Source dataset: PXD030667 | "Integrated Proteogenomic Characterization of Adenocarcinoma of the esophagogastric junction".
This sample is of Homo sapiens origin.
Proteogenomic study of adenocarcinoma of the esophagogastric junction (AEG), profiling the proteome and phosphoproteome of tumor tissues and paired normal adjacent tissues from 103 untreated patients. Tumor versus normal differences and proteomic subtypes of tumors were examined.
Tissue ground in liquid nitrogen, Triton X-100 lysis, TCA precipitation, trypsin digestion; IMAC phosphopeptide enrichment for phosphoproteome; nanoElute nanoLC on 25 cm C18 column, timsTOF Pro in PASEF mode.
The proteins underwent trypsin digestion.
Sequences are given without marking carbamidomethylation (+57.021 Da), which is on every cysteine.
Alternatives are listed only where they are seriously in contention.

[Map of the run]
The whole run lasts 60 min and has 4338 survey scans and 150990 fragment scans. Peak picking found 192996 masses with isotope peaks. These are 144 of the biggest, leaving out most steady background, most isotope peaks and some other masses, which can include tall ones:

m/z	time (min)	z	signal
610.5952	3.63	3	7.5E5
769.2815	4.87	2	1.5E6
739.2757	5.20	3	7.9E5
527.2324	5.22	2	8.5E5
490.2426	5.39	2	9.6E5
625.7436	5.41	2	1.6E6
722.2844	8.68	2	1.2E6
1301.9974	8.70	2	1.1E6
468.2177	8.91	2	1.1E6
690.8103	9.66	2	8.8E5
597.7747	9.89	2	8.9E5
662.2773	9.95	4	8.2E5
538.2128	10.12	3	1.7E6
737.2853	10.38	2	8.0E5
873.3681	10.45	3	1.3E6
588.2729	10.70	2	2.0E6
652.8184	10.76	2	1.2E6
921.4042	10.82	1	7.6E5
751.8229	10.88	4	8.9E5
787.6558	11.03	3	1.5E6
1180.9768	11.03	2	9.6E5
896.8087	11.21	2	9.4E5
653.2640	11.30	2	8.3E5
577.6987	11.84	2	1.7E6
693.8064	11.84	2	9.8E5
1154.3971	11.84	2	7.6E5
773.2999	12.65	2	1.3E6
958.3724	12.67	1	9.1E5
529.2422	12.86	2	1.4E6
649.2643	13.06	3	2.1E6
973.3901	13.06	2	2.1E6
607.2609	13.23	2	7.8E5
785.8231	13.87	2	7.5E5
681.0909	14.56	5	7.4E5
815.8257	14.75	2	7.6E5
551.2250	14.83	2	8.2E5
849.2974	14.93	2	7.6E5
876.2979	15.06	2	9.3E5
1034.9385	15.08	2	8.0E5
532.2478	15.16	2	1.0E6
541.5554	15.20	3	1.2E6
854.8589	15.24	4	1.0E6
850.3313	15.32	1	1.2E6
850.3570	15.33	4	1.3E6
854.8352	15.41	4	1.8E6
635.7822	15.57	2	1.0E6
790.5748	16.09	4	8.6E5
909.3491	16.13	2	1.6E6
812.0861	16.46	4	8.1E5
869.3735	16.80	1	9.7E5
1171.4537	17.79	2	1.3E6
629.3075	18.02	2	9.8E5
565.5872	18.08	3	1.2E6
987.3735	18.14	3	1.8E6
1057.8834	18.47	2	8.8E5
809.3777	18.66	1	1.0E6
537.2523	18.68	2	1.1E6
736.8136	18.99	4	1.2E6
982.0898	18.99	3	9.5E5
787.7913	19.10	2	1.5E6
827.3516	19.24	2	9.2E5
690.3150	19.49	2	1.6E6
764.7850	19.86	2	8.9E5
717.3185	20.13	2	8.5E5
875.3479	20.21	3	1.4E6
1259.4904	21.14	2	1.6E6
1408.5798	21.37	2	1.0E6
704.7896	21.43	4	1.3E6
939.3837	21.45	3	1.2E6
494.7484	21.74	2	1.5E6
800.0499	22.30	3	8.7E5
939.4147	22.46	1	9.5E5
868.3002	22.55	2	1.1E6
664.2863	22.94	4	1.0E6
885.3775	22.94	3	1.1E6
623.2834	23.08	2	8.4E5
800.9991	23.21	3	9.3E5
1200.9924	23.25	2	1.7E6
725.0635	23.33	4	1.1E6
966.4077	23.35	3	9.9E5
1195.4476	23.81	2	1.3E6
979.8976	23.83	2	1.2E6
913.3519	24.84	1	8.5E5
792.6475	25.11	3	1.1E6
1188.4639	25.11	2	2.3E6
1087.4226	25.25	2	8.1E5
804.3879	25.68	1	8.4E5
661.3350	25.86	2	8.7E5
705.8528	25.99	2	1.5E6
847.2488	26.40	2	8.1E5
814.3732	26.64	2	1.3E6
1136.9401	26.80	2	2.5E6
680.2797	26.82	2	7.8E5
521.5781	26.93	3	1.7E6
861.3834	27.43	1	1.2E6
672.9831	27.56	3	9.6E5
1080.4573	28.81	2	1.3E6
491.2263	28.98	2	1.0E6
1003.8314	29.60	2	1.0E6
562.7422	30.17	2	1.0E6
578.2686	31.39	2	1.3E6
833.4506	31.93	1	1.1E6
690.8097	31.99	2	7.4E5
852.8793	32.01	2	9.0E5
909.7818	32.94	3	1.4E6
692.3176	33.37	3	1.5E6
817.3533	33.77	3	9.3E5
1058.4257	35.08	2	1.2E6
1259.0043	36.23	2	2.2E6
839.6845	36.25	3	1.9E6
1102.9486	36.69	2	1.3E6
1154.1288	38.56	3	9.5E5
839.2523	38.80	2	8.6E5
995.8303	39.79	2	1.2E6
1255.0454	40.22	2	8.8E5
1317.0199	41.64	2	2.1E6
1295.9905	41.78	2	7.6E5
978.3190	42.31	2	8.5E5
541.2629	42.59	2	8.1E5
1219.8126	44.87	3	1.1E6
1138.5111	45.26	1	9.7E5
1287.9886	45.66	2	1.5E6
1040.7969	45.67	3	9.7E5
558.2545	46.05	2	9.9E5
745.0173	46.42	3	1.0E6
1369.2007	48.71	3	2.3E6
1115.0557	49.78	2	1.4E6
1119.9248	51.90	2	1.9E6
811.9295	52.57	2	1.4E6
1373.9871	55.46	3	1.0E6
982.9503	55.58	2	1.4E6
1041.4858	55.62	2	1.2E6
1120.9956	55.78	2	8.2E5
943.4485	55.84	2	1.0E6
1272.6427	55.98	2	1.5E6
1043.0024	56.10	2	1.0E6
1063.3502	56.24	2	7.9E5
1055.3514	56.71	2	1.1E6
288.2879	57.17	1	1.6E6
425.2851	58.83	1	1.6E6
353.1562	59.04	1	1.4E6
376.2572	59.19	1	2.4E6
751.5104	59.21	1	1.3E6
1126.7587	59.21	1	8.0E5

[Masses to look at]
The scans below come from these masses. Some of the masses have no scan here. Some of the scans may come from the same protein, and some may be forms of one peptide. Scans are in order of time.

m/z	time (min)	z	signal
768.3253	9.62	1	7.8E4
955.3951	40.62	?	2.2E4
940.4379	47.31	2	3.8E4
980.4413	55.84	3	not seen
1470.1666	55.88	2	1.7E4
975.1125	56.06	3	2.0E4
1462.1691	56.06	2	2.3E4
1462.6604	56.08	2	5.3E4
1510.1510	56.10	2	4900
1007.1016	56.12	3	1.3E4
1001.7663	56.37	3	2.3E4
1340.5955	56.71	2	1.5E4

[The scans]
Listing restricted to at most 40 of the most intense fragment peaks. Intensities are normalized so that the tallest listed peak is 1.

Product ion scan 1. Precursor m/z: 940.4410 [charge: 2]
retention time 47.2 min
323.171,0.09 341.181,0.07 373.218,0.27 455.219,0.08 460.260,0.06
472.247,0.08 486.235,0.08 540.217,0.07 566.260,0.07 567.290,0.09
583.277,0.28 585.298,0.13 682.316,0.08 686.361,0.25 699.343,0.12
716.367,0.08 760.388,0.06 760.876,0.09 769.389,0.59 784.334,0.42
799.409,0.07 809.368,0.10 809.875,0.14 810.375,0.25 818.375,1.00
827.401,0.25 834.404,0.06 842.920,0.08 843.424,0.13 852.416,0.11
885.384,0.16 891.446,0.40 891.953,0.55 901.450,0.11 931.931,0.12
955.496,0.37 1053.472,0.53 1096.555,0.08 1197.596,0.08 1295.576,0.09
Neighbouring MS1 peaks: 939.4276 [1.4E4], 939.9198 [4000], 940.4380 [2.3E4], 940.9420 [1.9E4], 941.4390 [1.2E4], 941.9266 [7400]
Proposed peptide: PFPGSVNQPATPFS(+79.97)PTR
Estimated confidence: 98%
Ions assigned: 341.181 internal PGSV; 373.218 y3; 486.235 b5; 540.217 y4; 567.290 b6-H2O; 583.277 internal PGSVNQ; 585.298 b6; 682.316 b7-NH3; 686.361 y6-H3PO4; 699.343 b7; 769.389 y15-H3PO4(2+); 784.334 y6; 799.409 a8; 809.368 y15-H2O(2+); 809.875 y15-NH3(2+); 810.375 b8-NH3; 818.375 y15(2+); 827.401 b8; 842.920 y16-H3PO4(2+); 843.424 y16-H3PO4(2+)+i; 885.384 y7; 891.446 prec-H3PO4(2+); 891.953 prec-H3PO4(2+)+i; 931.931 prec-NH3(2+); 955.496 y9-H3PO4; 1053.472 y9; 1197.596 y11-H3PO4; 1295.576 y11

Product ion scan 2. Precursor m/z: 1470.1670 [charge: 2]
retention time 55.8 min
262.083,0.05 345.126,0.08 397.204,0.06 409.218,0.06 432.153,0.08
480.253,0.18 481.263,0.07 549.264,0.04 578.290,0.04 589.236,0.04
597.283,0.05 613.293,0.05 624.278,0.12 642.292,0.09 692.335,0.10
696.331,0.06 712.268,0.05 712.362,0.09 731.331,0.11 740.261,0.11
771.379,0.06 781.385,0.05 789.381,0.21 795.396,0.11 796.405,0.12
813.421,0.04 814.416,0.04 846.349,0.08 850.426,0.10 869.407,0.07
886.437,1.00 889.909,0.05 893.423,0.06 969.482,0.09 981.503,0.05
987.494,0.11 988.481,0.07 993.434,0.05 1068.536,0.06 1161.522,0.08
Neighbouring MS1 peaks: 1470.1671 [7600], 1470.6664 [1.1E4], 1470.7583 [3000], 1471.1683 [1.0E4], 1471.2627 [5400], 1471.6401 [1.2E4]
Proposed peptide: NM(+15.99)TSPIADFPAPPPYSAVT(+79.97)PPPDAFSR
Estimated confidence: 60%
Competing matches: NM(+15.99)TSPIADFPAPPPYS(+79.97)AVTPPPDAFSR [20%]; NM(+15.99)TSPIADFPAPPPY(+79.97)SAVTPPPDAFSR [5%]
The doubt is over which residue is modified.
Ions assigned for the first candidate: 262.083 b2; 345.126 b3-H2O; 397.204 internal PIAD; 409.218 y3; 432.153 b4-H2O; 480.253 y4; 613.293 internal PPPYSA; 642.292 b6-H2O; 692.335 y6; 731.331 b7; 771.379 y7-H2O; 789.381 y7; 869.407 y8-NH3; 886.437 y8; 889.909 y16(2+); 969.482 y9-H3PO4; 993.434 b9; 1068.536 y10-H3PO4; 1161.522 b11

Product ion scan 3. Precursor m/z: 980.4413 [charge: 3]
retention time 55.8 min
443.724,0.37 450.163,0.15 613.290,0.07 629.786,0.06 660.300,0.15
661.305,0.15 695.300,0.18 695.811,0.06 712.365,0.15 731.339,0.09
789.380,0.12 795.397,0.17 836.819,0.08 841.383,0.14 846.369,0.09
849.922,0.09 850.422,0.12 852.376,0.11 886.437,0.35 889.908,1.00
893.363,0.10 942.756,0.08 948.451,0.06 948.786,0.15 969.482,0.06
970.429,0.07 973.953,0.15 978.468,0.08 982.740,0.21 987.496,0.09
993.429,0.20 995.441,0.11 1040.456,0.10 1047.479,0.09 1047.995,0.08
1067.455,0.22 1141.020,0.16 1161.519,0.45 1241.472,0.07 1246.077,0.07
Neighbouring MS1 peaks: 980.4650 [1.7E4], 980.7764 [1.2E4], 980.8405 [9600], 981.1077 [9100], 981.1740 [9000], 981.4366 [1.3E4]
Proposed peptide: NM(+15.99)TSPIADFPAPPPYSAVT(+79.97)PPPDAFSR
Estimated confidence: 75%
Competing matches: NM(+15.99)TSPIADFPAPPPY(+79.97)SAVTPPPDAFSR [10%]; NM(+15.99)TSPIADFPAPPPYS(+79.97)AVTPPPDAFSR [5%]
The doubt is over which residue is modified.
Ions assigned for the first candidate: 443.724 y8(2+); 450.163 b4; 660.300 b6; 731.339 b7; 789.380 y7; 841.383 y15(2+); 846.369 b8; 886.437 y8; 889.908 y16(2+); 969.482 y9-H3PO4; 973.953 y18(2+); 993.429 b9; 1047.479 y19(2+); 1067.455 y9; 1161.519 b11

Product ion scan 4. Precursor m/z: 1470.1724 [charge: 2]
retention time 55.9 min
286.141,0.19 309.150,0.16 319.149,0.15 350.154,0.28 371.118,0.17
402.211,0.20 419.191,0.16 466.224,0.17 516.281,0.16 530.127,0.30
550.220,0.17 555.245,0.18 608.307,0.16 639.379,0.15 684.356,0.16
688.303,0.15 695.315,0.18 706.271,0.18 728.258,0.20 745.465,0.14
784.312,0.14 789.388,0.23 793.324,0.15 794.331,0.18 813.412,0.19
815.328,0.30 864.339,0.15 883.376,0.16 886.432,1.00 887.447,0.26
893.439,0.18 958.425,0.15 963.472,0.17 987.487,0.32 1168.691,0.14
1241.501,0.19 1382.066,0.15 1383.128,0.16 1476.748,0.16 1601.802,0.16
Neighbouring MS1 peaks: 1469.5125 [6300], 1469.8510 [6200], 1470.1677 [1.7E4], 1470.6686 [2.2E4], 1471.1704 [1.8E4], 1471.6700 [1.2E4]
Proposed peptide: NM(+15.99)TS(+79.97)PIADFPAPPPYSAVTPPPDAFSR
Estimated confidence: 45%
Competing matches: NM(+15.99)TSPIADFPAPPPYS(+79.97)AVTPPPDAFSR [5%]; NM(+15.99)T(+79.97)SPIADFPAPPPYSAVTPPPDAFSR [5%]
The doubt is over which residue is modified.
Ions assigned for the first candidate: 419.191 internal PYSA; 530.127 b4; 789.388 y7; 886.432 y8; 987.487 y9; 1241.501 b11; 1601.802 y15

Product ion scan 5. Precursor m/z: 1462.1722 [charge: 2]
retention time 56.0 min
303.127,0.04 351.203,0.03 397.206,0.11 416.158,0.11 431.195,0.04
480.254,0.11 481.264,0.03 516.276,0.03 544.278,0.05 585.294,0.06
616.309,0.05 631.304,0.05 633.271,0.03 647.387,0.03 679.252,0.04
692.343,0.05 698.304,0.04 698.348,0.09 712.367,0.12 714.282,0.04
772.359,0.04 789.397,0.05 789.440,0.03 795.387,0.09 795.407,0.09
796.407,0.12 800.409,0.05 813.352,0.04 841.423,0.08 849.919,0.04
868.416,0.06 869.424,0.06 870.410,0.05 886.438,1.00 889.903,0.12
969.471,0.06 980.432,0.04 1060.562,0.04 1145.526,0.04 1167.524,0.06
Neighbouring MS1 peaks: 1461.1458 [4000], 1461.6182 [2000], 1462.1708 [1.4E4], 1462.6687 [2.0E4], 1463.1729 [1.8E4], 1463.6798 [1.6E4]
Proposed peptide: NMTSPIADFPAPPPYSAVT(+79.97)PPPDAFSR
Estimated confidence: 50%
Competing matches: NMTSPIADFPAPPPYS(+79.97)AVTPPPDAFSR [5%]
The doubt is over which residue is modified.
Ions assigned for the first candidate: 397.206 internal PIAD; 416.158 b4-H2O; 480.254 y4; 544.278 internal PIADF; 692.343 y6; 698.304 b7-NH3; 772.359 y7-NH3; 789.397 y7; 813.352 b8-NH3; 868.416 y8-H2O; 869.424 y8-NH3; 886.438 y8; 889.903 y16(2+); 969.471 y9-H3PO4; 1145.526 b11

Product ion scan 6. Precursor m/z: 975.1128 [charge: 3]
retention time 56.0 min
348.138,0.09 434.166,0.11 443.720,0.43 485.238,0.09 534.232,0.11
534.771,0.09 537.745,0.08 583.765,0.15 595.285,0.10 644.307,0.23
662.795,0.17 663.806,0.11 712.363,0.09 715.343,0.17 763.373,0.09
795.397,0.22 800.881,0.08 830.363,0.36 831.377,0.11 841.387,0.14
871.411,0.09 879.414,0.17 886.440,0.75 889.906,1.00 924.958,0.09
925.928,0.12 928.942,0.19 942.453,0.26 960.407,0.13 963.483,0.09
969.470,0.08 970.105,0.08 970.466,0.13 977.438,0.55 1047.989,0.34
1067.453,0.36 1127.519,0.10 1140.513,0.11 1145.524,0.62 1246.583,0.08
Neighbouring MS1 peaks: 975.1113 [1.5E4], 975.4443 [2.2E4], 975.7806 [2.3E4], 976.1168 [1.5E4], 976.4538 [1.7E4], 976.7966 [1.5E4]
Proposed peptide: NMTSPIADFPAPPPYSAVT(+79.97)PPPDAFSR
Estimated confidence: 90%
Ions assigned: 434.166 b4; 443.720 y8(2+); 485.238 y9-H3PO4(2+); 534.232 y9(2+); 534.771 y10-H3PO4(2+); 583.765 y10(2+); 595.285 y5; 644.307 b6; 662.795 y12(2+); 715.343 b7; 830.363 b8; 841.387 y15(2+); 886.440 y8; 889.906 y16(2+); 924.958 y18-H3PO4(2+); 942.453 prec-H3PO4(3+); 960.407 b9-NH3; 969.470 y9-H3PO4; 977.438 b9; 1067.453 y9; 1127.519 b11-H2O; 1140.513 y21(2+); 1145.524 b11

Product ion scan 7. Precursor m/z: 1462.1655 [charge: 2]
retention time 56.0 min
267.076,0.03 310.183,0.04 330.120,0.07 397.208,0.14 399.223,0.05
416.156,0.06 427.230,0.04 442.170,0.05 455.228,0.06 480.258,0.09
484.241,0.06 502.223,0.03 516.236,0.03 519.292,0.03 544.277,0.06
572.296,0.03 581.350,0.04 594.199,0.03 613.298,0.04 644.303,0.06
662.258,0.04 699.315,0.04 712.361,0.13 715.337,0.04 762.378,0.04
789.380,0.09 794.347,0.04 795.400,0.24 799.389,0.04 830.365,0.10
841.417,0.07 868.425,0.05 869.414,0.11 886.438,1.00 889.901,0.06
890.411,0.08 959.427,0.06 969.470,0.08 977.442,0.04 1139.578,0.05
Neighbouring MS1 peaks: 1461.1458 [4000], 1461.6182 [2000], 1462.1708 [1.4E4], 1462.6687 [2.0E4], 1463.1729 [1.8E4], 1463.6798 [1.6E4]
The same neutral mass as scan 6, in a different charge state and at about the same time. Recurring here: scan 6's b6, b7, b8, b9, y8 and y16(2+).
Proposed peptide: NMTSPIADFPAPPPYSAVT(+79.97)PPPDAFSR
Estimated confidence: 85%
Ions assigned: 397.208 internal PIAD; 399.223 internal TSPI; 416.156 b4-H2O; 455.228 internal PPPY; 480.258 y4; 544.277 internal PIADF; 644.303 b6; 715.337 b7; 789.380 y7; 830.365 b8; 868.425 y8-H2O; 869.414 y8-NH3; 886.438 y8; 889.901 y16(2+); 959.427 b9-H2O; 969.470 y9-H3PO4; 977.442 b9; 1139.578 y11-H3PO4

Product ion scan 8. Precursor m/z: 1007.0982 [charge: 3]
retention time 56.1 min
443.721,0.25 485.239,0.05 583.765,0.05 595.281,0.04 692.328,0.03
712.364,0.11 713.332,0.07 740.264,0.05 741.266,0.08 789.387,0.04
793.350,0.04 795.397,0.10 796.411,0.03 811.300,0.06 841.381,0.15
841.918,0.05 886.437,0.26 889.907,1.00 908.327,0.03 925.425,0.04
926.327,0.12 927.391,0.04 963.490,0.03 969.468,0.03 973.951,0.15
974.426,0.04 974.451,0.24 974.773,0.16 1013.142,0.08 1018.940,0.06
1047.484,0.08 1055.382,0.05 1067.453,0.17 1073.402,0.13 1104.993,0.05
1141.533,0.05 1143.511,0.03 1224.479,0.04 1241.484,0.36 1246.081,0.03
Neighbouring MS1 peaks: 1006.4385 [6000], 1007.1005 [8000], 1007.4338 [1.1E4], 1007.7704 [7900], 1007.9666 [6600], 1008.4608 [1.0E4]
Relative to scan 6, the neutral mass is about 95.96 Da heavier. The peaks in common include scan 6's y5, y8, y8(2+), y9, y10(2+), y15(2+) and y16(2+). Shifted by that mass: that scan's b6 to 740.264, b7 to 811.300, b8 to 926.327, b9 to 1073.402, b11 to 1241.484.
Proposed peptide: NM(+15.99)TS(+79.97)PIADFPAPPPYSAVT(+79.97)PPPDAFSR
Estimated confidence: 85%
Competing matches: NM(+15.99)T(+79.97)SPIADFPAPPPYSAVT(+79.97)PPPDAFSR [10%]
The doubt is over which residue is modified.
Ions assigned for the first candidate: 443.721 y8(2+); 485.239 y9-H3PO4(2+); 583.765 y10(2+); 595.281 y5; 692.328 y6; 740.264 b6; 789.387 y7; 811.300 b7; 841.381 y15(2+); 886.437 y8; 889.907 y16(2+); 925.425 y17(2+); 926.327 b8; 969.468 y9-H3PO4; 973.951 y18(2+); 974.451 y18(2+)+i; 1047.484 y19(2+); 1055.382 b9-H2O; 1067.453 y9; 1073.402 b9; 1104.993 y20(2+); 1143.511 b11-H3PO4; 1241.484 b11

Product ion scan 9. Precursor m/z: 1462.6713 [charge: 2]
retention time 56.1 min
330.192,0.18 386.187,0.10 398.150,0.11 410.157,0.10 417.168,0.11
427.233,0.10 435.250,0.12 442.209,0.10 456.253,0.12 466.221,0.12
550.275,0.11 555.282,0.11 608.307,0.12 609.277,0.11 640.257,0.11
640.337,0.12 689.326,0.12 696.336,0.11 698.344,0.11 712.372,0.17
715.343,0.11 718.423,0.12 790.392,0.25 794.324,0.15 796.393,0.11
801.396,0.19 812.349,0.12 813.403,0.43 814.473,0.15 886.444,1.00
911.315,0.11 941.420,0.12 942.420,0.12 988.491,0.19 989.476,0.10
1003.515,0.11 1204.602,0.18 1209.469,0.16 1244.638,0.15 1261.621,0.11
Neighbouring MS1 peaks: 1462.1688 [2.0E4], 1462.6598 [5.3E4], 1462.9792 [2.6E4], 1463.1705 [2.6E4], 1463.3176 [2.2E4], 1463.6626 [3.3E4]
Proposed peptide: NMTS(+79.97)PIADFPAPPPYSAVTPPPDAFSR as its M+1 isotope
Estimated confidence: 30%
Competing matches: NMTSPIADFPAPPPYSAVT(+79.97)PPPDAFSR as its M+1 isotope [15%]; NMTSPIADFPAPPPY(+79.97)SAVTPPPDAFSR as its M+1 isotope [10%]
The doubt is over which residue is modified.
Ions assigned for the first candidate: 801.396 y15(2+); 812.349 b8-H3PO4; 886.444 y8; 1244.638 y12

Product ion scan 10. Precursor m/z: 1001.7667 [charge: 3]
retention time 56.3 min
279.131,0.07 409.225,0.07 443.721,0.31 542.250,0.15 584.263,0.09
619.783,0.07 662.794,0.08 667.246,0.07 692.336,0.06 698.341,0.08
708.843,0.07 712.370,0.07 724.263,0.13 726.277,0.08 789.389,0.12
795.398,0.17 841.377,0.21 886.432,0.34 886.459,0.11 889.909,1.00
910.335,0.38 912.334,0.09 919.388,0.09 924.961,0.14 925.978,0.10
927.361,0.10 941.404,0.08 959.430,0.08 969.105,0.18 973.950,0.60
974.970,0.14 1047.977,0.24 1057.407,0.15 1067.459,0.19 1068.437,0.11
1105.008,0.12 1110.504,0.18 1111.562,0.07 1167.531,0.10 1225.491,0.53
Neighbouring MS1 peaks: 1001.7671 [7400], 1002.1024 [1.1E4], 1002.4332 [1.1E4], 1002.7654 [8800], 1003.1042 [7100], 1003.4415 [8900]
Relative to scan 6, this peptide measures about 79.96 Da heavier. Shared peaks include scan 6's y8, y8(2+), y9, y12(2+), y15(2+) and y16(2+). Moved by the same mass: scan 6's b6 to 724.263, b8 to 910.335, b9 to 1057.407, b11 to 1225.491.
Proposed peptide: NMTS(+79.97)PIADFPAPPPYSAVT(+79.97)PPPDAFSR
Estimated confidence: 80%
Competing matches: NMT(+79.97)SPIADFPAPPPYSAVT(+79.97)PPPDAFSR [10%]
The doubt is over which residue is modified.
Ions assigned for the first candidate: 409.225 y3; 443.721 y8(2+); 662.794 y12(2+); 692.336 y6; 724.263 b6; 789.389 y7; 841.377 y15(2+); 886.432 y8; 889.909 y16(2+); 910.335 b8; 924.961 y18-H3PO4(2+); 959.430 b9-H3PO4; 969.105 prec-H3PO4(3+); 973.950 y18(2+); 1057.407 b9; 1067.459 y9; 1105.008 y20(2+); 1225.491 b11

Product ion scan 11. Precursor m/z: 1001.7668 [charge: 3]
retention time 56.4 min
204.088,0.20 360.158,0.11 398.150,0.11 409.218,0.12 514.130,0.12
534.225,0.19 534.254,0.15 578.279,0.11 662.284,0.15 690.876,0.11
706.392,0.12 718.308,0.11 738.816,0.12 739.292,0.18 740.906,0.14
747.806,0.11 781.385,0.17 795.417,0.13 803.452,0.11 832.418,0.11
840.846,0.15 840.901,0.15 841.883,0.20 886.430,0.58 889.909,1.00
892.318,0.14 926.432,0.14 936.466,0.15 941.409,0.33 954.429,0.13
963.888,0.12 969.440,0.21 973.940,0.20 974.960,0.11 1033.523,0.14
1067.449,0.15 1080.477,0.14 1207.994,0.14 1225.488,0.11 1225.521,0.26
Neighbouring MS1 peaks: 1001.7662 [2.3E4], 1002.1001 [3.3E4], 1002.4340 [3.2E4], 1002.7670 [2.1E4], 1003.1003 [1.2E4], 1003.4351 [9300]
Against scan 6, the neutral mass is about 79.96 Da heavier. Recurring here: that scan's y8, y9, y9(2+) and y16(2+). Moved by the same mass: that scan's b4 to 514.130, b11 to 1225.488.
Proposed peptide: NMTS(+79.97)PIADFPAPPPYSAVT(+79.97)PPPDAFSR
Estimated confidence: 55%
Competing matches: NMT(+79.97)SPIADFPAPPPYSAVT(+79.97)PPPDAFSR [5%]
The doubt is over which residue is modified.
Ions assigned for the first candidate: 409.218 y3; 514.130 b4; 534.225 y9(2+); 840.901 y16-H3PO4(2+); 886.430 y8; 889.909 y16(2+); 892.318 b8-H2O; 973.940 y18(2+); 1067.449 y9; 1225.488 b11

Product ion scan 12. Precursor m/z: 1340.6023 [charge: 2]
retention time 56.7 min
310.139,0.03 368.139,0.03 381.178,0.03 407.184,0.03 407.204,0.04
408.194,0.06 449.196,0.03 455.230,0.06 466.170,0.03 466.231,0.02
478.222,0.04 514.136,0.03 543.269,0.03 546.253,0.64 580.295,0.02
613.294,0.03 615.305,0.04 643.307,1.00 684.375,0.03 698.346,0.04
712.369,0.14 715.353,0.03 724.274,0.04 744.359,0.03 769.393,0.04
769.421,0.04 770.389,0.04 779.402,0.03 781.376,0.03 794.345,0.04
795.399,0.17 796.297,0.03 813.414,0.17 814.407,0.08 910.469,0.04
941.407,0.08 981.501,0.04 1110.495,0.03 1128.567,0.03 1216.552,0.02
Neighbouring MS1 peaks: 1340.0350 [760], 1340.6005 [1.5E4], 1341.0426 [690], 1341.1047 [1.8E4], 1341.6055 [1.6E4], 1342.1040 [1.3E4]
Proposed peptide: NMTS(+79.97)PIADFPAPPPYSAVTPPPDAF
Estimated confidence: 30%
Competing matches: NMTSPIADFPAPPPYS(+79.97)AVTPPPDAF [20%]
The doubt is over which residue is modified.
Ions assigned for the first candidate: 310.139 internal PPD; 381.178 internal PPDA; 449.196 y4; 455.230 internal PPPY; 514.136 b4; 546.253 y5; 613.294 internal PPPYSA; 643.307 y6; 724.274 b6; 744.359 y7

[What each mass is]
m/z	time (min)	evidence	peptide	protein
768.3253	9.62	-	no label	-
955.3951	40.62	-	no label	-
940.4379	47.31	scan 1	PFPGSVNQPATPFS(+79.97)PTR	SYNPO2
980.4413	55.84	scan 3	NM(+15.99)TSPIADFPAPPPYSAVT(+79.97)PPPDAFSR (site uncertain)	SYNPO2
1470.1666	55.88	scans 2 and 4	NM(+15.99)TSPIADFPAPPPYSAVT(+79.97)PPPDAFSR (site uncertain)	SYNPO2
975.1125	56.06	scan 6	NMTSPIADFPAPPPYSAVT(+79.97)PPPDAFSR	SYNPO2
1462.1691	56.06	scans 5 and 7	NMTSPIADFPAPPPYSAVT(+79.97)PPPDAFSR	SYNPO2
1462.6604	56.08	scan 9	NMTS(+79.97)PIADFPAPPPYSAVTPPPDAFSR as its M+1 isotope (only a guess)	SYNPO2, if the peptide is right
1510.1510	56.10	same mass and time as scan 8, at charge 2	NM(+15.99)TS(+79.97)PIADFPAPPPYSAVT(+79.97)PPPDAFSR (site uncertain)	SYNPO2
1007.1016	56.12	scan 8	NM(+15.99)TS(+79.97)PIADFPAPPPYSAVT(+79.97)PPPDAFSR (site uncertain)	SYNPO2
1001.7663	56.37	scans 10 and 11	NMTS(+79.97)PIADFPAPPPYSAVT(+79.97)PPPDAFSR (site uncertain)	SYNPO2
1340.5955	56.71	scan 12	NMTS(+79.97)PIADFPAPPPYSAVTPPPDAF (only a guess)	SYNPO2, if the peptide is right

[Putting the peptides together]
- Scans 1, 2, 3, 6, 7, 8 and 10: 2 peptides of Synaptopodin-2 (SYNPO2, Q9UMS6). These scans cover residues 591-634 of its 1093 residues. Scans 4, 5, 9, 11 and 12 may belong here too.